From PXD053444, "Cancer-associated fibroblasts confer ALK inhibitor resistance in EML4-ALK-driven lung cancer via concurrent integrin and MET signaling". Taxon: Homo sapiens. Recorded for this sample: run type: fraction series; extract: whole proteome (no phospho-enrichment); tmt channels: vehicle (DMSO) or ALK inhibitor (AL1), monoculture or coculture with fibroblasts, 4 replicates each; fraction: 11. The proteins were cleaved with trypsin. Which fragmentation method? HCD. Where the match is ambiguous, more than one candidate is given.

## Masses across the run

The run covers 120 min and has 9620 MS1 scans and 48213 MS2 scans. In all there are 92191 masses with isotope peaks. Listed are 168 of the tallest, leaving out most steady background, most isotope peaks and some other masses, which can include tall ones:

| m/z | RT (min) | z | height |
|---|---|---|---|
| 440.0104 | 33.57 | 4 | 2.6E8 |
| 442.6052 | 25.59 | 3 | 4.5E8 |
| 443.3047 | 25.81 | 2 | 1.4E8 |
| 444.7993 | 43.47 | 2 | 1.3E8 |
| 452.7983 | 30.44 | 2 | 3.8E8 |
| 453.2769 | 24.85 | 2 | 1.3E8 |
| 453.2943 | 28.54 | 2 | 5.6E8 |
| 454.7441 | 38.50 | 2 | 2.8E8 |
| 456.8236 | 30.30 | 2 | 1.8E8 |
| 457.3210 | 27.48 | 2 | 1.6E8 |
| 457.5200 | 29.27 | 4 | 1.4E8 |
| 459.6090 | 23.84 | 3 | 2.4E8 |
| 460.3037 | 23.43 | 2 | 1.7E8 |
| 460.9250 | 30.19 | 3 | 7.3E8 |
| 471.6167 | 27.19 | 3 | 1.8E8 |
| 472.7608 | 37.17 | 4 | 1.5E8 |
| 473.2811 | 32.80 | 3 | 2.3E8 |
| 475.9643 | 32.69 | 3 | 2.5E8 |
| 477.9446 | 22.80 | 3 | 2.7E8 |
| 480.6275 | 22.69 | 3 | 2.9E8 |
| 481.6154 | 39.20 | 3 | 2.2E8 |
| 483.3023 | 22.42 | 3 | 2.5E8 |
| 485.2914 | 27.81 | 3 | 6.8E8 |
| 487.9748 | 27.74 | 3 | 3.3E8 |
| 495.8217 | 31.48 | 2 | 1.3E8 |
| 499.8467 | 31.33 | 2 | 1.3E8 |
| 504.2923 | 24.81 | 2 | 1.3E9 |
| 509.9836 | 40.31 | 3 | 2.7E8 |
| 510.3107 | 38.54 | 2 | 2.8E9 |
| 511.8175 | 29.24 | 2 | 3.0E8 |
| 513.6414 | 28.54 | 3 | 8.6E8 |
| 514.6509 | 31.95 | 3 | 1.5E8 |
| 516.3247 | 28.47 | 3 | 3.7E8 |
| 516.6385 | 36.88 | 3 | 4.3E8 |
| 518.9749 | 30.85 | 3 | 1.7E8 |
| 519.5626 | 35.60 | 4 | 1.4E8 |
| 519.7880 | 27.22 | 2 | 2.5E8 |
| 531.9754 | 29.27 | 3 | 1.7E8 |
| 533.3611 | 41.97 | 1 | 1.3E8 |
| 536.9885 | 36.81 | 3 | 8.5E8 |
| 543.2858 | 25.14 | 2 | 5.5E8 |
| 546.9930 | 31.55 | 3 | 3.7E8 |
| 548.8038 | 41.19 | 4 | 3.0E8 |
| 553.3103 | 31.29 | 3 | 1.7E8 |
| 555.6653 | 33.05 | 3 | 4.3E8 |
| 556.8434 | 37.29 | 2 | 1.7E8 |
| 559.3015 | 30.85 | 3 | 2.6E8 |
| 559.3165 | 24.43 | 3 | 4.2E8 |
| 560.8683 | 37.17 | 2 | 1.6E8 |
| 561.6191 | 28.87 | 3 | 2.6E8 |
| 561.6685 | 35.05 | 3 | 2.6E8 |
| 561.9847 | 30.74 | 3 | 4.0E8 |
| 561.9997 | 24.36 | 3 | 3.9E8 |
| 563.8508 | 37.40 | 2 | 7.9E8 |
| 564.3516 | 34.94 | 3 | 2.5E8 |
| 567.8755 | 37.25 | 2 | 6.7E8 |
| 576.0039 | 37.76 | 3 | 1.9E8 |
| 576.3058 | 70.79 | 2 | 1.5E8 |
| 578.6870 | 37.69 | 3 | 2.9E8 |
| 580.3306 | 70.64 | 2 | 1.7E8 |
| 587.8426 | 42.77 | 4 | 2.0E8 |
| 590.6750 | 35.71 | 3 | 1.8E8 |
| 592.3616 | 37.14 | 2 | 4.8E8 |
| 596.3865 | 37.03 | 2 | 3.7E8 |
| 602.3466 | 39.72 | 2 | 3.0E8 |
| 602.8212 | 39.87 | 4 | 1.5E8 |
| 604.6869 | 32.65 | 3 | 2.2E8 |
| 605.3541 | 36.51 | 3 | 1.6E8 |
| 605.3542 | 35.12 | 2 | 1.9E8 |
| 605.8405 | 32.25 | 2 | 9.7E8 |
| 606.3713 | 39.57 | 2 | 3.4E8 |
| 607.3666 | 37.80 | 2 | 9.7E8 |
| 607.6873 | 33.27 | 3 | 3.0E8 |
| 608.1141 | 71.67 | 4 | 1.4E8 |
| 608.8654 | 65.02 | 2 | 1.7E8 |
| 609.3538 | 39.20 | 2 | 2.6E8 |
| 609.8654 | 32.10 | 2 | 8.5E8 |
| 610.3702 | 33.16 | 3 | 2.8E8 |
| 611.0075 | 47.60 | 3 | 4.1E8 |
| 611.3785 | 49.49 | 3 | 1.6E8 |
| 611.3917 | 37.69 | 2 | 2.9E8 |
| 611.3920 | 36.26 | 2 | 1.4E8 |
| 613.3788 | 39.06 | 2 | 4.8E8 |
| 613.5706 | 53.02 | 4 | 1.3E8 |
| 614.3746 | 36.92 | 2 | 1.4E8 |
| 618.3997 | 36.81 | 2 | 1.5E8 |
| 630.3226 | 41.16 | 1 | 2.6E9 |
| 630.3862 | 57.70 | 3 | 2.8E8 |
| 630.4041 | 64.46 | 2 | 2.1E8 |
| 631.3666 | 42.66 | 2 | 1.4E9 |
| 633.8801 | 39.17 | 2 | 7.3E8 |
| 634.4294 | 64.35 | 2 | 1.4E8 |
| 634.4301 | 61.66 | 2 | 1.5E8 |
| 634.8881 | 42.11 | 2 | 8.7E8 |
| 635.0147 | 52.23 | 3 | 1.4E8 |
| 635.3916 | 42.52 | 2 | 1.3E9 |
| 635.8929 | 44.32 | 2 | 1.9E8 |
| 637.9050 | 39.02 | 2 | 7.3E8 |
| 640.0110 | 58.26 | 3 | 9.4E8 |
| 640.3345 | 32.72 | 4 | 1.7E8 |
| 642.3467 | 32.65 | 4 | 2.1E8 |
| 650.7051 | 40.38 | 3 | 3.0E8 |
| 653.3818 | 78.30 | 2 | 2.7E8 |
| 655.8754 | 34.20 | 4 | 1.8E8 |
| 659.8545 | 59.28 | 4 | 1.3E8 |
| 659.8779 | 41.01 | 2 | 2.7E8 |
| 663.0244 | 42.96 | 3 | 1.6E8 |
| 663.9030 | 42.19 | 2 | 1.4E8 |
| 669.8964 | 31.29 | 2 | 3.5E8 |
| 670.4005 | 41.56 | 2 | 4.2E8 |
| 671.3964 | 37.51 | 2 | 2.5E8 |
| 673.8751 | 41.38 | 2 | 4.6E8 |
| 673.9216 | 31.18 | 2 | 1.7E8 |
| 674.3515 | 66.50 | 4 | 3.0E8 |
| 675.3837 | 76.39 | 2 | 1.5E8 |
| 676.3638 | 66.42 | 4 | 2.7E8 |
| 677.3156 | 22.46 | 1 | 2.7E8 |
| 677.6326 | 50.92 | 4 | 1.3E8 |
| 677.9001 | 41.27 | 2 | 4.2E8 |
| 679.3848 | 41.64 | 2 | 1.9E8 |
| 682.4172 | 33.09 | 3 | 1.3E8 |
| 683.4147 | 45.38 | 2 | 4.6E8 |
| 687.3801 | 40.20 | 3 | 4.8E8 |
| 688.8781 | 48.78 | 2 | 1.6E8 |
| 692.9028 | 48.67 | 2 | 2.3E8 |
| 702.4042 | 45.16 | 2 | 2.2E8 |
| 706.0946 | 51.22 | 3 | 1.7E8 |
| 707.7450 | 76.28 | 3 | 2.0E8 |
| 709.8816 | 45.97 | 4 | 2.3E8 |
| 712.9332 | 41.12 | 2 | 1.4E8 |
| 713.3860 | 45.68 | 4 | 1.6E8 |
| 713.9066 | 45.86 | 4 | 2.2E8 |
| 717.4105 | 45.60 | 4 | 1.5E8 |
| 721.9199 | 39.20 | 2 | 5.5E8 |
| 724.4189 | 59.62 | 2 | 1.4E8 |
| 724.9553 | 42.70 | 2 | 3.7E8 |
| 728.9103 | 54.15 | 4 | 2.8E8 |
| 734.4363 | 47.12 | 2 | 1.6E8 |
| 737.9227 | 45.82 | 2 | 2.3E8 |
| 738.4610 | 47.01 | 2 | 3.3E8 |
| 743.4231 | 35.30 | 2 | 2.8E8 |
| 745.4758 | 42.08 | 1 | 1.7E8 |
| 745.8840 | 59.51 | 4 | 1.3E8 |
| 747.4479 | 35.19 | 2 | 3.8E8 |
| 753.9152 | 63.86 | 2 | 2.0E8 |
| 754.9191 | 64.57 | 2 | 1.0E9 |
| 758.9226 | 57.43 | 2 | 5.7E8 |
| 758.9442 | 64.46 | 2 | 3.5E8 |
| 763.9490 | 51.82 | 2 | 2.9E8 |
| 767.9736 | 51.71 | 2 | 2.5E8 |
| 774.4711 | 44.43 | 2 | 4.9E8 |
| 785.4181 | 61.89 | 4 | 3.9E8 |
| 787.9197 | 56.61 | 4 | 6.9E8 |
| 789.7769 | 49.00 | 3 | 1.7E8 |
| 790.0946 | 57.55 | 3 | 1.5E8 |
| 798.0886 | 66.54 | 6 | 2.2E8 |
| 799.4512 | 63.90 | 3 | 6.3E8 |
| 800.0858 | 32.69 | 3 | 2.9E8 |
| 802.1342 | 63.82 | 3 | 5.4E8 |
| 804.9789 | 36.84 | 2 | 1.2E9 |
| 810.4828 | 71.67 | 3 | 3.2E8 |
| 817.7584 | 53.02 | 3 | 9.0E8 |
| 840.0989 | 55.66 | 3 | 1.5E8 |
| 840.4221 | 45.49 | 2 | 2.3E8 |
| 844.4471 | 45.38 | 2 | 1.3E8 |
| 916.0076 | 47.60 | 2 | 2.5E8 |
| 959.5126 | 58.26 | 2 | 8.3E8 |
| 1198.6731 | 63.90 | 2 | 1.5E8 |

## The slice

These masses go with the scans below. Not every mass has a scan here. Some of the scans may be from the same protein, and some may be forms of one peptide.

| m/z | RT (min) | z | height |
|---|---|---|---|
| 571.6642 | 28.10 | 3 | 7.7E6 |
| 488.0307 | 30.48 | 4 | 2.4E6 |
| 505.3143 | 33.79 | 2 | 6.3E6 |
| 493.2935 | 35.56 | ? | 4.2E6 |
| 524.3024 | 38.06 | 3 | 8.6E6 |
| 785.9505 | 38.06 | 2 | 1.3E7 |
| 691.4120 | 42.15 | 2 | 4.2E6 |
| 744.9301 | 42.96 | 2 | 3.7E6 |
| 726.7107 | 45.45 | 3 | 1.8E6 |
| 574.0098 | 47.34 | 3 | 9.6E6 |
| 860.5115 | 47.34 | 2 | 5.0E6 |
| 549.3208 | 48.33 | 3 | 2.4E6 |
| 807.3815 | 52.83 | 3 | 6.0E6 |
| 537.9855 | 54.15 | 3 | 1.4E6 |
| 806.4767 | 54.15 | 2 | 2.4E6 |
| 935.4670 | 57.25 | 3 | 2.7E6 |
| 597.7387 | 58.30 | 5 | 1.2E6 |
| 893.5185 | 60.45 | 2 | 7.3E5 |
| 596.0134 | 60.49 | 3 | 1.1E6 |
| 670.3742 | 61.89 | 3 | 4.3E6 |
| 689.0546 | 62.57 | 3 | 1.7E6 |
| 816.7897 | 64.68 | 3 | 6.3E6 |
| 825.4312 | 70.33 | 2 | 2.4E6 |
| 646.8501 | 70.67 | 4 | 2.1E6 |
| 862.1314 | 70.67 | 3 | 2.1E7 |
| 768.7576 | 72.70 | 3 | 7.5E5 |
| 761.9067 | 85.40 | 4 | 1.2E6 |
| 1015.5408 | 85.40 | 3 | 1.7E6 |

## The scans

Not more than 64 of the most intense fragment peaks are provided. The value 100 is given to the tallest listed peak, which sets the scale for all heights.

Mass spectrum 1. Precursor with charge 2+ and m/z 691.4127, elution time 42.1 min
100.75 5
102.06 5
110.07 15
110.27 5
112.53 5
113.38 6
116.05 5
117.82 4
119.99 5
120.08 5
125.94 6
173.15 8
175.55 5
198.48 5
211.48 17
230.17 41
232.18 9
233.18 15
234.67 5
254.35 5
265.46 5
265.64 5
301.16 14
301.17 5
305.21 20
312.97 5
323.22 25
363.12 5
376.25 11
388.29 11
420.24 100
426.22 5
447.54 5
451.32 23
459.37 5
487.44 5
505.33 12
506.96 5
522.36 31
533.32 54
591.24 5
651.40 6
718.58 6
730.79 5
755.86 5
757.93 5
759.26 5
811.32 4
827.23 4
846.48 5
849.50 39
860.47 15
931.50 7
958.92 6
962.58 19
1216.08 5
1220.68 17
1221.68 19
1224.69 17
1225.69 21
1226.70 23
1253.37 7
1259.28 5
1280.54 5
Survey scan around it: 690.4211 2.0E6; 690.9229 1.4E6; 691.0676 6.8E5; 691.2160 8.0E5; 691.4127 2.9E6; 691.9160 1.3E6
Putative IDs:
1) (tmtpro)-DLPTEAK(tmtpro), 98%
Assigned peaks: 102.06 is imm. E, 305.21 is whole tag, 420.24 is b1, 451.32 is y1, 505.33 is a2, 522.36 is y2, 533.32 is b2, 651.40 is y3, 849.50 is y5, 860.47 is b5, 931.50 is b6, 962.58 is y6

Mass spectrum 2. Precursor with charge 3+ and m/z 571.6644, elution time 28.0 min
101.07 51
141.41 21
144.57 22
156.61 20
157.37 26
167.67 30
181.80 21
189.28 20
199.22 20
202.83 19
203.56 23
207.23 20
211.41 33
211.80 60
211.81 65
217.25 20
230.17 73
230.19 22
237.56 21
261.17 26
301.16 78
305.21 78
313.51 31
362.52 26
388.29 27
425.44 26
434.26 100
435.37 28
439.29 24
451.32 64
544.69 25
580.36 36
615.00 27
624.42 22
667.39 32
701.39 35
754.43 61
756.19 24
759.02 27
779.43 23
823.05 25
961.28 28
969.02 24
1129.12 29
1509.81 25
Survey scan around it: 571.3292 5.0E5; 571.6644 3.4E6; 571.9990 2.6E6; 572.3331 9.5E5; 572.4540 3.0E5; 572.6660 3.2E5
Putative IDs:
1) (tmtpro)-EQRQLSSEK(tmtpro), 99%
Assigned peaks: 101.07 is imm. Q, 305.21 is whole tag, 434.26 is b1, 451.32 is y1, 580.36 is y2, 667.39 is y3, 701.39 is b3-NH3, 754.43 is y4

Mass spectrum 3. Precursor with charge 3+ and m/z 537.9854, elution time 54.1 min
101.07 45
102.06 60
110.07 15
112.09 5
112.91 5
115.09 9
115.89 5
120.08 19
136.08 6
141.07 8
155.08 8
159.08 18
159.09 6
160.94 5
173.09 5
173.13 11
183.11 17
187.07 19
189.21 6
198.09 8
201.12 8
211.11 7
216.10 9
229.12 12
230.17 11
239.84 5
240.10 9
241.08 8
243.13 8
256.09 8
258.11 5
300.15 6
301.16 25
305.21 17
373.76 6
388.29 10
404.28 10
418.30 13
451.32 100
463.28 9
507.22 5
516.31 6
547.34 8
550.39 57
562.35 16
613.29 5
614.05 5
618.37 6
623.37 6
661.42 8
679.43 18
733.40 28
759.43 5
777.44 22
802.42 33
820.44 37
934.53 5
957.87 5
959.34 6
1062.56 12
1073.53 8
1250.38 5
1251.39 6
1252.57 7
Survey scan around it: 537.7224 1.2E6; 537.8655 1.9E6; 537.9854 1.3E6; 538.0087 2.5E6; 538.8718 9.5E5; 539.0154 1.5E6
Putative IDs:
1) (tmtpro)-LEADSLEVK(tmtpro), 99%
Assigned peaks: 102.06 is imm. E, 305.21 is whole tag, 418.30 is b1, 451.32 is y1, 547.34 is b2, 550.39 is y2, 618.37 is b3, 661.42 is y3-H2O, 679.43 is y3, 733.40 is b4, 802.42 is b5-H2O, 820.44 is b5, 1062.56 is b7

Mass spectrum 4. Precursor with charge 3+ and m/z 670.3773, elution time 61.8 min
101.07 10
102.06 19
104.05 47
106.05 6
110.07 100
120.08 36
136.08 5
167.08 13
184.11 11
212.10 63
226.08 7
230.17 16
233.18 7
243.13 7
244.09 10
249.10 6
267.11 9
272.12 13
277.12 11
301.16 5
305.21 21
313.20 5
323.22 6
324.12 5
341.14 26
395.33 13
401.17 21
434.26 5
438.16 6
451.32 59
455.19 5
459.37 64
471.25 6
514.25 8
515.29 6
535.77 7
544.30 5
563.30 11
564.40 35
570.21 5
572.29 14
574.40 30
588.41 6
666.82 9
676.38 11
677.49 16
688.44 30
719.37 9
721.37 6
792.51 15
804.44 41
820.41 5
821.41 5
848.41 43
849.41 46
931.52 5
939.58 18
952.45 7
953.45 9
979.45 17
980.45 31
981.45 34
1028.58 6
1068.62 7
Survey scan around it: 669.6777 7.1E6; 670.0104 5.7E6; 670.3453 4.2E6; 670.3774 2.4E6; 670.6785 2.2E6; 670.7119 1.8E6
Putative IDs:
1) (tmtpro)-EELQHEFDLLK(tmtpro), 99%
Assigned peaks: 101.07 is imm. Q, 102.06 is imm. E, 110.07 is imm. H, 120.08 is imm. F, 305.21 is whole tag, 434.26 is b1, 451.32 is y1, 471.25 is b5 2+, 535.77 is b6 2+, 563.30 is b2, 564.40 is y2, 666.82 is b8 2+, 676.38 is b3, 677.49 is y3, 792.51 is y4, 804.44 is b4, 939.58 is y5, 1068.62 is y6

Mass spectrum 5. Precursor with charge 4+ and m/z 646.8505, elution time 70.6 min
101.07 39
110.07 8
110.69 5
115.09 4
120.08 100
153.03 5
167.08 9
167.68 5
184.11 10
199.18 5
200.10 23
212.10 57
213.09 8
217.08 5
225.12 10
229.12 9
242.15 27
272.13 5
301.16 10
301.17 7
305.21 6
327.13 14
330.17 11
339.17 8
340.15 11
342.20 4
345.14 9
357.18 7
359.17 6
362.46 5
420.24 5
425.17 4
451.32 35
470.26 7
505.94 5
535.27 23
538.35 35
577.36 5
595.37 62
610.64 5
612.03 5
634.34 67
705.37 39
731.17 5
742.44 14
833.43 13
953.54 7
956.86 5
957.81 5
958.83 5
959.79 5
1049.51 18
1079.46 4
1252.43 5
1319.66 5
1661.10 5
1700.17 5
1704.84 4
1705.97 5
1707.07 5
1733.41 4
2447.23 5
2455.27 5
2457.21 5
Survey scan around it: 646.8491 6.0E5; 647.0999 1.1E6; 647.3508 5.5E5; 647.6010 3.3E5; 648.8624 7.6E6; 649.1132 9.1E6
Putative IDs:
1) (tmtpro)-DDVAQTDLLQIDPNFGSK(tmtpro), 99%
Assigned peaks: 101.07 is imm. Q, 120.08 is imm. F, 184.11 is internal PN-CO, 200.10 is internal AQ, 212.10 is internal PN, 213.09 is internal DP, 217.08 is internal TD, 229.12 is internal DL, 242.15 is internal LQ, 305.21 is whole tag, 327.13 is internal DPN, 330.17 is internal TDL, 342.20 is internal DLL, 345.14 is internal QTD, 357.18 is internal QID, 359.17 is internal PNF, 420.24 is b1, 451.32 is y1, 470.26 is internal DLLQ, 535.27 is b2, 538.35 is y2, 577.36 is y3-H2O, 595.37 is y3, 634.34 is b3, 705.37 is b4, 742.44 is y4, 833.43 is b5, 953.54 is y6, 1049.51 is b7

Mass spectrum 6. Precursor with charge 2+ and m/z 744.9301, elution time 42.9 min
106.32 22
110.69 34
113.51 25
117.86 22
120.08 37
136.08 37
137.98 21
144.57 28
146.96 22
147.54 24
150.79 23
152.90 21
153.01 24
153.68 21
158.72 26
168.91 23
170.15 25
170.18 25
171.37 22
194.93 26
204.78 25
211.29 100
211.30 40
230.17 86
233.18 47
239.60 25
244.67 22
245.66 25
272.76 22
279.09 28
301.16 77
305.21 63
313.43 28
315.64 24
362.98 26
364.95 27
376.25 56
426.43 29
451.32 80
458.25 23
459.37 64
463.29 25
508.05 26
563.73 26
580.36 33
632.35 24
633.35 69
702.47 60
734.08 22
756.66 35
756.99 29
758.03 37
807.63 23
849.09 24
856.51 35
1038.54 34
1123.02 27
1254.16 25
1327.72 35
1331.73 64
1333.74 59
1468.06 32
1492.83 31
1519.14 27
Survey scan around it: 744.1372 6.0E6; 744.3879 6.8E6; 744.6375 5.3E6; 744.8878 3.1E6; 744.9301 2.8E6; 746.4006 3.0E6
Putative IDs:
1) (tmtpro)-AQEIYEK(tmtpro), 85%
Assigned peaks: 136.08 is imm. Y, 305.21 is whole tag, 376.25 is b1, 451.32 is y1, 580.36 is y2, 633.35 is b3, 856.51 is y4, 1038.54 is b6

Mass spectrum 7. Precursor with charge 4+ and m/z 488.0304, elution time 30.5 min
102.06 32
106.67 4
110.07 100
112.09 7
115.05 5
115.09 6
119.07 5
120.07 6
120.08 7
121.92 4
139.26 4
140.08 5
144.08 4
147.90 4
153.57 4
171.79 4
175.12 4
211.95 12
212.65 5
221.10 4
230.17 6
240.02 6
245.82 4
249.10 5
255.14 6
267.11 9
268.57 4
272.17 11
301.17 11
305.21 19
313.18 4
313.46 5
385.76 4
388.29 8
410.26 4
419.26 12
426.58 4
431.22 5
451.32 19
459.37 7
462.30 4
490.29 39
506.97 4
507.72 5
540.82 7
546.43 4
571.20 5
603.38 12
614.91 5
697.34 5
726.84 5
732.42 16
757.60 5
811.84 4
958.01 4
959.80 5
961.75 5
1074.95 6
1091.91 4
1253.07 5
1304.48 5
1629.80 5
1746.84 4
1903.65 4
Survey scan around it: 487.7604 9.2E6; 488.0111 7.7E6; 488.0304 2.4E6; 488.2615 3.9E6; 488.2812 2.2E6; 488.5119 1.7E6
Putative IDs:
1) (tmtpro)-NAIEHPVRTNQIPR, 99%
Assigned peaks: 102.06 is imm. E, 110.07 is imm. H, 112.09 is imm. R-NH3, 175.12 is y1, 255.14 is y2-NH3, 272.17 is y2, 305.21 is whole tag, 419.26 is b1, 462.30 is a2, 490.29 is b2, 540.82 is y9 2+, 603.38 is b3, 732.42 is b4

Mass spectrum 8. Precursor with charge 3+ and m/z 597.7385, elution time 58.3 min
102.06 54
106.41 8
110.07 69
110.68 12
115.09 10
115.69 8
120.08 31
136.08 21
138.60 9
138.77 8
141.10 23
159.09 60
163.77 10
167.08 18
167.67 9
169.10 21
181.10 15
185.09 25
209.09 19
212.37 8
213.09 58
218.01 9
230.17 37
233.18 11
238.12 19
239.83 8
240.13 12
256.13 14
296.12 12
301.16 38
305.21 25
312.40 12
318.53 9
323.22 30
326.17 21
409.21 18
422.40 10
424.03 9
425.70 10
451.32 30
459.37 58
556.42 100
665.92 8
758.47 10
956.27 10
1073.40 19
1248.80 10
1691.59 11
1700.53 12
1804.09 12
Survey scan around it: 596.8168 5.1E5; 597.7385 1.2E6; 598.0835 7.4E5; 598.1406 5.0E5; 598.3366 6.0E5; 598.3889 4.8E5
Putative IDs: no peptide assigned

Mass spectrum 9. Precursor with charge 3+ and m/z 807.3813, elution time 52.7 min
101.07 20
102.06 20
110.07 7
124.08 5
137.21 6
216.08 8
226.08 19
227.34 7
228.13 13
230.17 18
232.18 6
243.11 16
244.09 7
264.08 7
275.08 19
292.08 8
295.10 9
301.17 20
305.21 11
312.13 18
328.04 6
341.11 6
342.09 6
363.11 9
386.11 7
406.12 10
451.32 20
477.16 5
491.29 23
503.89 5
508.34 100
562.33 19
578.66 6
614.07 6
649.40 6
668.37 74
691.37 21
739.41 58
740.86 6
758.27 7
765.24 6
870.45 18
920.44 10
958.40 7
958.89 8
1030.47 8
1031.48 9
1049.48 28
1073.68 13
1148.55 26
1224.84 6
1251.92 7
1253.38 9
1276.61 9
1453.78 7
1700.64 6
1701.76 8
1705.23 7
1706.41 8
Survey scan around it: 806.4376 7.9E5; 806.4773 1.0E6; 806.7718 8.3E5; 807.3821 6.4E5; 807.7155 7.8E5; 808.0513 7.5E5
Putative IDs:
1) (tmtpro)-WAEDNEVQNC(cam)MAC(cam)GK(tmtpro), 99%
Assigned peaks: 101.07 is imm. Q, 102.06 is imm. E, 226.08 is internal NE-H2O, 228.13 is internal VQ, 243.11 is internal QN, 244.09 is internal NE, 264.08 is internal C(cam)M-CO, 275.08 is internal NC(cam), 292.08 is internal C(cam)M, 305.21 is whole tag, 363.11 is internal C(cam)MA, 406.12 is internal NC(cam)M, 451.32 is y1, 477.16 is internal NC(cam)MA, 491.29 is b1, 508.34 is y2, 562.33 is b2, 668.37 is y3, 691.37 is b3, 739.41 is y4, 870.45 is y5, 920.44 is b5, 1030.47 is y6, 1031.48 is b6-H2O, 1049.48 is b6, 1148.55 is b7, 1276.61 is b8

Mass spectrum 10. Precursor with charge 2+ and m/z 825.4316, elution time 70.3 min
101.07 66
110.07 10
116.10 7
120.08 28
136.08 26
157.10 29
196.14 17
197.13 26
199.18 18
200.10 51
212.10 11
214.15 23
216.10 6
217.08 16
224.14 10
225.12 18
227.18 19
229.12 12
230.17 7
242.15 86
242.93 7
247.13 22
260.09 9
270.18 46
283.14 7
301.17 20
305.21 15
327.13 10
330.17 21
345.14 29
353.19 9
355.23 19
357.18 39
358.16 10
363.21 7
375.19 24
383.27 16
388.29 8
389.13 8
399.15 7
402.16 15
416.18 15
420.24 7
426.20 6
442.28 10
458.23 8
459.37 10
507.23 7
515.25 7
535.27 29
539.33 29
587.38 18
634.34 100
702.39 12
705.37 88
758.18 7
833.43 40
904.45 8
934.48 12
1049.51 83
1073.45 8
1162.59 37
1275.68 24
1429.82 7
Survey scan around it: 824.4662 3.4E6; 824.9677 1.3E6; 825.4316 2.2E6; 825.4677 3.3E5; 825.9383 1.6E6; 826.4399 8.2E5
Against scan 5, this peptide measures about 934.52 Da lighter. Shared peaks include that scan's b1, b2, b3, b4, b5 and b7.
Putative IDs:
1) (tmtpro)-DDVAQTDLLQID, 99%
Assigned peaks: 101.07 is imm. Q, 229.12 is y2-H2O, 247.13 is y2, 305.21 is whole tag, 327.13 is internal QTD-H2O, 330.17 is internal TDL, 345.14 is internal QTD, 355.23 is internal LLQ, 357.18 is y3-H2O, 358.16 is y3-NH3, 375.19 is y3, 416.18 is internal AQTD, 420.24 is b1, 458.23 is internal QTDL, 535.27 is b2, 634.34 is b3, 705.37 is b4, 833.43 is b5, 934.48 is b6, 1049.51 is b7, 1162.59 is b8, 1275.68 is b9

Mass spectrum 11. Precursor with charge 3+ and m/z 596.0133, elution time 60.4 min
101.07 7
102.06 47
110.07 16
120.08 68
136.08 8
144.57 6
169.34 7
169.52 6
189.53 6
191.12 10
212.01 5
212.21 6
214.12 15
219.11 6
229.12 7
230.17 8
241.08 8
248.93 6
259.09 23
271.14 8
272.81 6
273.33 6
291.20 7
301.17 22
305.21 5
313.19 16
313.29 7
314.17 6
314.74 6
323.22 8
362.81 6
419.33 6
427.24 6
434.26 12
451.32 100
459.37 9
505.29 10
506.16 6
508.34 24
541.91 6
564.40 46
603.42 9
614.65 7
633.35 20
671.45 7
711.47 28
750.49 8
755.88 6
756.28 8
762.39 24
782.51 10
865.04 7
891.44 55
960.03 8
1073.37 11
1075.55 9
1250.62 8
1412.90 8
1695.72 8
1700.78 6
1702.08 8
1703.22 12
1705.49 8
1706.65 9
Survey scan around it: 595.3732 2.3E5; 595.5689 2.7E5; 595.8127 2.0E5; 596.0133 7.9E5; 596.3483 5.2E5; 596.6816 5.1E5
Putative IDs:
1) (tmtpro)-EAQEEIAFLK(tmtpro), 99%
Assigned peaks: 101.07 is imm. Q, 102.06 is imm. E, 120.08 is imm. F, 191.12 is internal AF-CO, 219.11 is internal AF, 241.08 is internal EE-H2O, 259.09 is internal EE, 305.21 is whole tag, 314.17 is internal EIA, 434.26 is b1, 451.32 is y1, 505.29 is b2, 564.40 is y2, 633.35 is b3, 711.47 is y3, 762.39 is b4, 782.51 is y4, 891.44 is b5, 1075.55 is b7

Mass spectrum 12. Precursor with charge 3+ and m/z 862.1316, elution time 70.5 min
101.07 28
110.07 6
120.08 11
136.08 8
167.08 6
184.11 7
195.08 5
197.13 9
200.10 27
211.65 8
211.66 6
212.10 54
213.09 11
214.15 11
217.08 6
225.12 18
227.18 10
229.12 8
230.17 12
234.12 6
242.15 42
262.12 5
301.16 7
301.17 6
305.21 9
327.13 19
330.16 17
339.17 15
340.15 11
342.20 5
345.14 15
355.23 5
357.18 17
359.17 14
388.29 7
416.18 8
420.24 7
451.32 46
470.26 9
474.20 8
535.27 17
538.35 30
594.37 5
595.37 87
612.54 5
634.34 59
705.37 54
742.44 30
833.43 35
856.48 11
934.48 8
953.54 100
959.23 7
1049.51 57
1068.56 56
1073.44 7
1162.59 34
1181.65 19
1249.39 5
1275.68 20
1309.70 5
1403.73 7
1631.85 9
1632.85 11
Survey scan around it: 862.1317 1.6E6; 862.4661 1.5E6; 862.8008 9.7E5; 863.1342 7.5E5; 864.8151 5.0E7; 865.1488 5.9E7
Same neutral mass as scan 5, in a different charge state and at about the same time. Shared peaks include that scan's b4, b5, b7, y1, y2, y3, y4 and y6.
Putative IDs:
1) (tmtpro)-DDVAQTDLLQIDPNFGSK(tmtpro), 99%
Assigned peaks: 101.07 is imm. Q, 120.08 is imm. F, 184.11 is internal PN-CO, 200.10 is internal AQ, 212.10 is internal PN, 213.09 is internal DP, 214.15 is internal LQ-CO, 217.08 is internal TD, 227.18 is internal LL, 229.12 is internal DL, 234.12 is internal NF-CO, 242.15 is internal LQ, 262.12 is internal NF, 305.21 is whole tag, 327.13 is internal DPN, 330.16 is internal TDL, 342.20 is internal DLL, 345.14 is internal QTD, 355.23 is internal LLQ, 357.18 is internal QID, 359.17 is internal PNF, 416.18 is internal AQTD, 420.24 is b1, 451.32 is y1, 470.26 is internal DLLQ, 474.20 is internal DPNF, 535.27 is b2, 538.35 is y2, 595.37 is y3, 634.34 is b3, 705.37 is b4, 742.44 is y4, 833.43 is b5, 856.48 is y5, 934.48 is b6, 953.54 is y6, 1049.51 is b7, 1068.56 is y7, 1162.59 is b8, 1181.65 is y8, 1275.68 is b9, 1309.70 is y9, 1403.73 is b10, 1631.85 is b12, 1632.85 is b12 isotope

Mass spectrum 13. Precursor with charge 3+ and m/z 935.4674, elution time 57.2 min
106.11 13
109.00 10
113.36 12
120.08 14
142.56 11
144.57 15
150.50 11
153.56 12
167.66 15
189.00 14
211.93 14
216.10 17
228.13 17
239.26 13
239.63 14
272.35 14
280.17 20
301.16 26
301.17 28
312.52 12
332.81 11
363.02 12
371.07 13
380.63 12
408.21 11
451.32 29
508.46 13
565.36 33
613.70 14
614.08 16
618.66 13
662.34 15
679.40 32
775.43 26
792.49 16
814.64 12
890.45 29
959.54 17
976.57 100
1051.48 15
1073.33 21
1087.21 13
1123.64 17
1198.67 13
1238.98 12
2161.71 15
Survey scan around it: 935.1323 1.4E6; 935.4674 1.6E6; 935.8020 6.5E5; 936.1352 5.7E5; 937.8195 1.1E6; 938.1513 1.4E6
Putative IDs:
1) (tmtpro)-NENLDC(cam)NSDSQVFPSLNNK(tmtpro) isolated at M+1, 98%
Assigned peaks: 120.08 is imm. F, 451.32 is y1, 565.36 is y2, 662.34 is b3, 679.40 is y3, 775.43 is b4, 792.49 is y4, 890.45 is b5, 959.54 is y6-NH3, 976.57 is y6, 1123.64 is y7

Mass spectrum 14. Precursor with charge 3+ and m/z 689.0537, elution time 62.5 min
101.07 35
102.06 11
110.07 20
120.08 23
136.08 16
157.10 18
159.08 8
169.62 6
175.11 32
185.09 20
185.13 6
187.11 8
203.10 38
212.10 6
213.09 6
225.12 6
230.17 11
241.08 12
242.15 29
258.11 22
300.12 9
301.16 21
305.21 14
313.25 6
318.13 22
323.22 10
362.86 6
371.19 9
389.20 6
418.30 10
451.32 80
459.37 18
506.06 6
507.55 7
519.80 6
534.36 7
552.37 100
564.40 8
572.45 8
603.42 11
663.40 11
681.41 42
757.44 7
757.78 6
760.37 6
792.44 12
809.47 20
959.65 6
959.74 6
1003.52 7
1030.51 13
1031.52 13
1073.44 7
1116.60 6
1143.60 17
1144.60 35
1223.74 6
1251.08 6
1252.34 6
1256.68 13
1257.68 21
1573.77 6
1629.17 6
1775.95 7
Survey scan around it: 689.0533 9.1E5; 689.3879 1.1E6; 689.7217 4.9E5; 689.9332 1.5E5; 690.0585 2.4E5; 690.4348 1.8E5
Putative IDs:
1) TTDVEGRLSALLQETK(tmtpro), 99%
Assigned peaks: 101.07 is imm. Q, 102.06 is imm. E, 159.08 is internal SA, 175.11 is a2, 185.09 is b2-H2O, 185.13 is internal AL, 203.10 is b2, 242.15 is internal LQ, 258.11 is internal QE, 300.12 is b3-H2O, 305.21 is whole tag, 318.13 is b3, 371.19 is internal LQE, 451.32 is y1, 534.36 is y2-H2O, 552.37 is y2, 663.40 is y3-H2O, 681.41 is y3, 792.44 is y4-NH3, 809.47 is y4, 1030.51 is b10, 1031.52 is b10 isotope, 1143.60 is b11, 1256.68 is b12

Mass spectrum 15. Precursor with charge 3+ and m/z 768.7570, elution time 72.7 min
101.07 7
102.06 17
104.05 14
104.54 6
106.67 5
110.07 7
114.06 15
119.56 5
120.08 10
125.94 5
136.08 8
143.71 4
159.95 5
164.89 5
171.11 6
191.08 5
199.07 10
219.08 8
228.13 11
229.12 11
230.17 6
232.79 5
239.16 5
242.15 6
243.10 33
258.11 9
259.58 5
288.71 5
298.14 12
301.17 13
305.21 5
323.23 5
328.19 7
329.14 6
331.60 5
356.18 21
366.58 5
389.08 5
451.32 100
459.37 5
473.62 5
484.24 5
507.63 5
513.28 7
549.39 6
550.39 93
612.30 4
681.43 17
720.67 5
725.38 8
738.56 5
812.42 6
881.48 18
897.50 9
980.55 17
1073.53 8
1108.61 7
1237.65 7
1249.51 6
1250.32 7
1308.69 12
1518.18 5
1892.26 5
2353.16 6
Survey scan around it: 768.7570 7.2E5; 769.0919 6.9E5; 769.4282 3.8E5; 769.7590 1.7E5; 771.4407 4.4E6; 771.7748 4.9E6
Putative IDs:
1) (ac)-AELQQLRVQEAVESMVK(tmtpro), 99%
Assigned peaks: 101.07 is imm. Q, 102.06 is imm. E, 104.05 is imm. M, 114.06 is b1, 171.11 is internal AV, 191.08 is internal SM-CO, 219.08 is internal SM, 228.13 is internal VQ, 229.12 is internal VE, 242.15 is internal LQ, 243.10 is b2, 258.11 is internal QE, 305.21 is whole tag, 328.19 is a3, 329.14 is internal QEA, 356.18 is b3, 451.32 is y1, 484.24 is b4, 513.28 is internal RVQE, 550.39 is y2, 612.30 is b5, 681.43 is y3, 725.38 is b6, 812.42 is b14 2+, 881.48 is b7, 897.50 is y5, 980.55 is b8, 1108.61 is b9, 1237.65 is b10, 1308.69 is b11

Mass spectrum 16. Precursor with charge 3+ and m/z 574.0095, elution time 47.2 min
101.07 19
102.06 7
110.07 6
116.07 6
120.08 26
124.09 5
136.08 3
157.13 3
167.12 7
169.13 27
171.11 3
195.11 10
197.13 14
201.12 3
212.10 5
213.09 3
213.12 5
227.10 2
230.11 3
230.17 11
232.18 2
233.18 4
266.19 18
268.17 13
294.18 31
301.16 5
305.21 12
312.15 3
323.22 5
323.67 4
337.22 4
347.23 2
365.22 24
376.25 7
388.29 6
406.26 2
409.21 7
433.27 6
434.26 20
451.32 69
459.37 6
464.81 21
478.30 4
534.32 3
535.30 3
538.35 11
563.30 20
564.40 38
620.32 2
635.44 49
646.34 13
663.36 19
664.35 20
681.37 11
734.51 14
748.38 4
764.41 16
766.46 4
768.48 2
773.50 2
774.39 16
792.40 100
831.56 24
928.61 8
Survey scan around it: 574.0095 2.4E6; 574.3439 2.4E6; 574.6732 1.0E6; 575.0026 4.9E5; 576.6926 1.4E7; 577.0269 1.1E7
Putative IDs:
1) (tmtpro)-EETQPPVALK(tmtpro), 99%
Assigned peaks: 101.07 is imm. Q, 102.06 is imm. E, 167.12 is internal PP-CO, 169.13 is internal PV-CO, 171.11 is internal VA, 195.11 is internal PP, 197.13 is internal PV, 212.10 is internal TQ-H2O, 230.11 is internal TQ, 268.17 is internal PVA, 294.18 is internal PPV, 305.21 is whole tag, 365.22 is internal PPVA, 406.26 is a1, 434.26 is b1, 451.32 is y1, 464.81 is y6 2+, 478.30 is internal PPVAL, 535.30 is a2, 563.30 is b2, 564.40 is y2, 635.44 is y3, 646.34 is b3-H2O, 664.35 is b3, 734.51 is y4, 764.41 is a4, 774.39 is b4-H2O, 792.40 is b4, 831.56 is y5, 928.61 is y6

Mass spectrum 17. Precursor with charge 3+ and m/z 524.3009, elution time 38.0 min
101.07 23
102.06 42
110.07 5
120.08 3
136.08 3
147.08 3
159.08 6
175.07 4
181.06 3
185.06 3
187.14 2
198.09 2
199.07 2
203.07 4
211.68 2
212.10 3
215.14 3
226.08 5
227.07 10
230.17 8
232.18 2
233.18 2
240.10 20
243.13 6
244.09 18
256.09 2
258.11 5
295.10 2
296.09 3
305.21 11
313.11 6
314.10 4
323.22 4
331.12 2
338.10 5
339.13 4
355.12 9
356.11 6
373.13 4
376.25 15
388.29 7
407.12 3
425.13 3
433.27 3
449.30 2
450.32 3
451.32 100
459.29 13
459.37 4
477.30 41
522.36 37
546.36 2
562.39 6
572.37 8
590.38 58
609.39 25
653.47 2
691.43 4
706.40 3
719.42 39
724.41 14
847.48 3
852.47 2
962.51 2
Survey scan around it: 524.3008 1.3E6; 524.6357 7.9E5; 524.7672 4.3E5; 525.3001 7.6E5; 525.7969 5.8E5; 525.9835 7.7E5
Putative IDs:
1) (tmtpro)-ATLEQDSAK(tmtpro), 99%
Assigned peaks: 101.07 is imm. Q, 102.06 is imm. E, 159.08 is internal SA, 175.07 is internal DS-CO, 185.06 is internal DS-H2O, 187.14 is internal TL-CO, 203.07 is internal DS, 215.14 is internal TL, 240.10 is internal EQ-H2O, 243.13 is internal LE, 244.09 is internal QD, 258.11 is internal EQ, 305.21 is whole tag, 313.11 is internal QDS-H2O, 331.12 is internal QDS, 355.12 is internal EQD-H2O, 373.13 is internal EQD, 376.25 is b1, 449.30 is a2, 451.32 is y1, 459.29 is b2-H2O, 477.30 is b2, 522.36 is y2, 562.39 is a3, 572.37 is b3-H2O, 590.38 is b3, 609.39 is y3, 691.43 is a4, 706.40 is y4-H2O, 719.42 is b4, 724.41 is y4, 847.48 is b5, 852.47 is y5, 962.51 is b6

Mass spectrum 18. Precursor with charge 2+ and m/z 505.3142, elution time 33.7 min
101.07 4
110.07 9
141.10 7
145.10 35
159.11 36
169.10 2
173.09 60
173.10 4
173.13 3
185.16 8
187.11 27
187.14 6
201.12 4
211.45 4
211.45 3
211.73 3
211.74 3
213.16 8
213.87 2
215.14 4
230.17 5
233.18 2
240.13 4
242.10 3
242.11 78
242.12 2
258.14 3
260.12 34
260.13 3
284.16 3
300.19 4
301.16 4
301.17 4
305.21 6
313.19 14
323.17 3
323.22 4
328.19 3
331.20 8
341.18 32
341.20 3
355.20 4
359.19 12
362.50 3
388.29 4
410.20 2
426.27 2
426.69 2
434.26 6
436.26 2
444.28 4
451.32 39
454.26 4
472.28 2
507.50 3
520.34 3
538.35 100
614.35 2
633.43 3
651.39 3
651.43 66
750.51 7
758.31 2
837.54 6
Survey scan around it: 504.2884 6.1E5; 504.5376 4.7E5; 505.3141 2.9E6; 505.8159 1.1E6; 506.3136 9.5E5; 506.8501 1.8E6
Putative IDs:
1) TASVLSK(tmtpro), 98%
Assigned peaks: 145.10 is a2, 159.11 is internal SV-CO, 169.10 is internal SV-H2O, 173.09 is b2, 173.13 is internal LS-CO, 185.16 is internal VL-CO, 187.11 is internal SV, 201.12 is internal LS, 213.16 is internal VL, 240.13 is internal ASV-H2O, 242.11 is b3-H2O, 258.14 is internal ASV, 260.12 is b3, 300.19 is internal SVL, 305.21 is whole tag, 331.20 is a4, 341.18 is b4-H2O, 359.19 is b4, 444.28 is a5, 451.32 is y1, 454.26 is b5-H2O, 472.28 is b5, 520.34 is y2-H2O, 538.35 is y2, 633.43 is y3-H2O, 651.43 is y3, 750.51 is y4, 837.54 is y5

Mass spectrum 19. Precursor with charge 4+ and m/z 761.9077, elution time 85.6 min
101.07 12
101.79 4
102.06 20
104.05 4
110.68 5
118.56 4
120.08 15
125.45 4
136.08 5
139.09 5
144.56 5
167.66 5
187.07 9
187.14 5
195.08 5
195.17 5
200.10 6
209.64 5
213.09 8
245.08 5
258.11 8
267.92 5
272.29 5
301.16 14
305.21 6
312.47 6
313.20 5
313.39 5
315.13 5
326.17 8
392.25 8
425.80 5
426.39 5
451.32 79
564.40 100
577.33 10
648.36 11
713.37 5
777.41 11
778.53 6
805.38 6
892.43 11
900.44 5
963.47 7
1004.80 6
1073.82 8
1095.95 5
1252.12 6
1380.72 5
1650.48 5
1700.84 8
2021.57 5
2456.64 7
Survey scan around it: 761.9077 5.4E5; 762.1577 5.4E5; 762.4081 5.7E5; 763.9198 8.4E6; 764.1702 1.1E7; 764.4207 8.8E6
Putative IDs:
1) (tmtpro)-SANAEDAQEFSDVERAIETLIK(tmtpro), 90%
Assigned peaks: 101.07 is imm. Q, 102.06 is imm. E, 120.08 is imm. F, 187.07 is internal DA, 200.10 is internal AQ, 245.08 is internal ED, 258.11 is internal QE, 305.21 is whole tag, 315.13 is internal NAE, 392.25 is b1, 451.32 is y1, 564.40 is y2, 577.33 is b3, 648.36 is b4, 777.41 is b5, 778.53 is y4, 892.43 is b6, 963.47 is b7

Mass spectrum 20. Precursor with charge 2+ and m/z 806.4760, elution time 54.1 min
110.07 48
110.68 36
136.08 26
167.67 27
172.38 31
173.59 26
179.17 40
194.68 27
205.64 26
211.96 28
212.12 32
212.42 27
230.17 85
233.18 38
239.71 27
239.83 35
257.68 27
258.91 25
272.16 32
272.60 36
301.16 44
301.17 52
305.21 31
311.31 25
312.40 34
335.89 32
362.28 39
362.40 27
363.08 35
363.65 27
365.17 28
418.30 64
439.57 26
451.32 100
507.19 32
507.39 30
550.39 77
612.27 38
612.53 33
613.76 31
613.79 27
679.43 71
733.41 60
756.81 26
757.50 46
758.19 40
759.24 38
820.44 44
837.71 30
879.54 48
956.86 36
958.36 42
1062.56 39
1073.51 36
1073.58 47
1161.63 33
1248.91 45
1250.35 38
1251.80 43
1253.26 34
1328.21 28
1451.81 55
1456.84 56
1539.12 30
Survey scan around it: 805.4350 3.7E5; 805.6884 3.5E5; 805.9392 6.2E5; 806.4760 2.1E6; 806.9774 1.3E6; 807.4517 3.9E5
The same neutral mass as scan 3, in a different charge state and at about the same time. The peaks in common include scan 3's b1, b4, b5, b7, y1, y2 and y3.
Putative IDs:
1) (tmtpro)-LEADSLEVK(tmtpro), 99%
Assigned peaks: 305.21 is whole tag, 418.30 is b1, 451.32 is y1, 550.39 is y2, 679.43 is y3, 733.41 is b4, 820.44 is b5, 879.54 is y5, 1062.56 is b7, 1161.63 is b8

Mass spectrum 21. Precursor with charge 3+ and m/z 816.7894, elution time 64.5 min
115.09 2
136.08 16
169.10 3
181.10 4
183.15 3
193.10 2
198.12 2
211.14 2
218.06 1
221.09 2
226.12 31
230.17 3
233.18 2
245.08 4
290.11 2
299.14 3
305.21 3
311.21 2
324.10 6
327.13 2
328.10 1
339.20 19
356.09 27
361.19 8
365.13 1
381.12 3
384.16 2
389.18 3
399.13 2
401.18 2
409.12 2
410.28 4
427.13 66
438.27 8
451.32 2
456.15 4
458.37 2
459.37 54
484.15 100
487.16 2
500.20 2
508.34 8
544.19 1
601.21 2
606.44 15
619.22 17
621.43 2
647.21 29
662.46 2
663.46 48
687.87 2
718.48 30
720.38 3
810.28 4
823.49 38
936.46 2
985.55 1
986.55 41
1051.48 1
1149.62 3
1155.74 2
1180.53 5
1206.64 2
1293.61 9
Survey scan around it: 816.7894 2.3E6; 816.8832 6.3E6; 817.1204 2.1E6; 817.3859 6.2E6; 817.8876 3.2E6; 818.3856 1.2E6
Putative IDs:
1) (tmtpro)-ATNESEDEIPQLVPIGK(tmtpro), 90%
Assigned peaks: 305.21 is whole tag, 451.32 is y1, 508.34 is y2, 621.43 is y3, 718.48 is y4, 720.38 is b4, 936.46 is b6, 1051.48 is b7, 1155.74 is y8, 1180.53 is b8, 1293.61 is b9

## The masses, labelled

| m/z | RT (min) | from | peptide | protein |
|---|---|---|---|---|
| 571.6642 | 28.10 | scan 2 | (tmtpro)-EQRQLSSEK(tmtpro) | EEA1 |
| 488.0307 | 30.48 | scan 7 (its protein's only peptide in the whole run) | (tmtpro)-NAIEHPVRTNQIPR | TM9SF2 (rests on one peptide) |
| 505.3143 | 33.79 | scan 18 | TASVLSK(tmtpro) | RSL1D1 |
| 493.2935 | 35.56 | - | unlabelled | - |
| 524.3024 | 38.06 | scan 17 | (tmtpro)-ATLEQDSAK(tmtpro) | EEA1 |
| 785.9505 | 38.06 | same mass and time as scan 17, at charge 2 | (tmtpro)-ATLEQDSAK(tmtpro) | EEA1 |
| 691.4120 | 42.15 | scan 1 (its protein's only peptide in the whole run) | (tmtpro)-DLPTEAK(tmtpro) | VPS33A (rests on one peptide) |
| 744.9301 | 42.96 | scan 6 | (tmtpro)-AQEIYEK(tmtpro) | GOLGB1 |
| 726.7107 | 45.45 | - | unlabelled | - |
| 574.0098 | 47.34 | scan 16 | (tmtpro)-EETQPPVALK(tmtpro) | SERBP1 |
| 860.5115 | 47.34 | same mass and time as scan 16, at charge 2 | (tmtpro)-EETQPPVALK(tmtpro) | SERBP1 |
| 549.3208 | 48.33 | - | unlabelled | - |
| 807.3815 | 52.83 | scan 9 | (tmtpro)-WAEDNEVQNC(cam)MAC(cam)GK(tmtpro) | EEA1 |
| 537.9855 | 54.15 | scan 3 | (tmtpro)-LEADSLEVK(tmtpro) | EEA1 |
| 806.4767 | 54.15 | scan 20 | (tmtpro)-LEADSLEVK(tmtpro) | EEA1 |
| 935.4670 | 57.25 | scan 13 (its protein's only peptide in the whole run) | (tmtpro)-NENLDC(cam)NSDSQVFPSLNNK(tmtpro) isolated at M+1 | TMEM87B (rests on one peptide) |
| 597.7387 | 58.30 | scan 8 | unlabelled | - |
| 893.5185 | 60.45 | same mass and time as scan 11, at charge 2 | (tmtpro)-EAQEEIAFLK(tmtpro) | GOLGB1 |
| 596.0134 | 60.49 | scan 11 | (tmtpro)-EAQEEIAFLK(tmtpro) | GOLGB1 |
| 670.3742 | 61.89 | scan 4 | (tmtpro)-EELQHEFDLLK(tmtpro) | GOLGB1 |
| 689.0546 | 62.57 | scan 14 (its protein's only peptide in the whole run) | TTDVEGRLSALLQETK(tmtpro) | USO1 (rests on one peptide) |
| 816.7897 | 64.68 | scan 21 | (tmtpro)-ATNESEDEIPQLVPIGK(tmtpro) | RSL1D1 |
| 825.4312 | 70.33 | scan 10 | (tmtpro)-DDVAQTDLLQID | SLC3A2 |
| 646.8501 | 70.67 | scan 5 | (tmtpro)-DDVAQTDLLQIDPNFGSK(tmtpro) | SLC3A2 |
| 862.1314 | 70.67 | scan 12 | (tmtpro)-DDVAQTDLLQIDPNFGSK(tmtpro) | SLC3A2 |
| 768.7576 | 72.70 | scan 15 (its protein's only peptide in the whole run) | (ac)-AELQQLRVQEAVESMVK(tmtpro) | FAM136A (rests on one peptide) |
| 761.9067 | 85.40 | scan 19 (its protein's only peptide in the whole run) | (tmtpro)-SANAEDAQEFSDVERAIETLIK(tmtpro) | S100A14 (rests on one peptide) |
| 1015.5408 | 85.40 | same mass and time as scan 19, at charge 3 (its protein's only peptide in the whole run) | (tmtpro)-SANAEDAQEFSDVERAIETLIK(tmtpro) | S100A14 (rests on one peptide) |

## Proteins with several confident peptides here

- Scans 2, 3, 9, 17 and 20: 4 peptides of Early endosome antigen 1 (EEA1, Q15075). These scans cover residues 439-447, 735-743, 1085-1093 and 1349-1363 of its 1411 residues.
- Scans 4, 6 and 11: 3 peptides of Golgin subfamily B member 1 (GOLGB1, Q14789). These scans cover residues 568-577, 703-709 and 975-985 of its 3259 residues.
- Scans 5, 10 and 12: 2 peptides of Amino acid transporter heavy chain SLC3A2 (SLC3A2, P08195). These scans cover residues 270-287 of its 630 residues.
- Scans 18 and 21: 2 peptides of Ribosomal L1 domain-containing protein 1 (RSL1D1, O76021). These scans cover residues 312-318 and 357-373 of its 490 residues.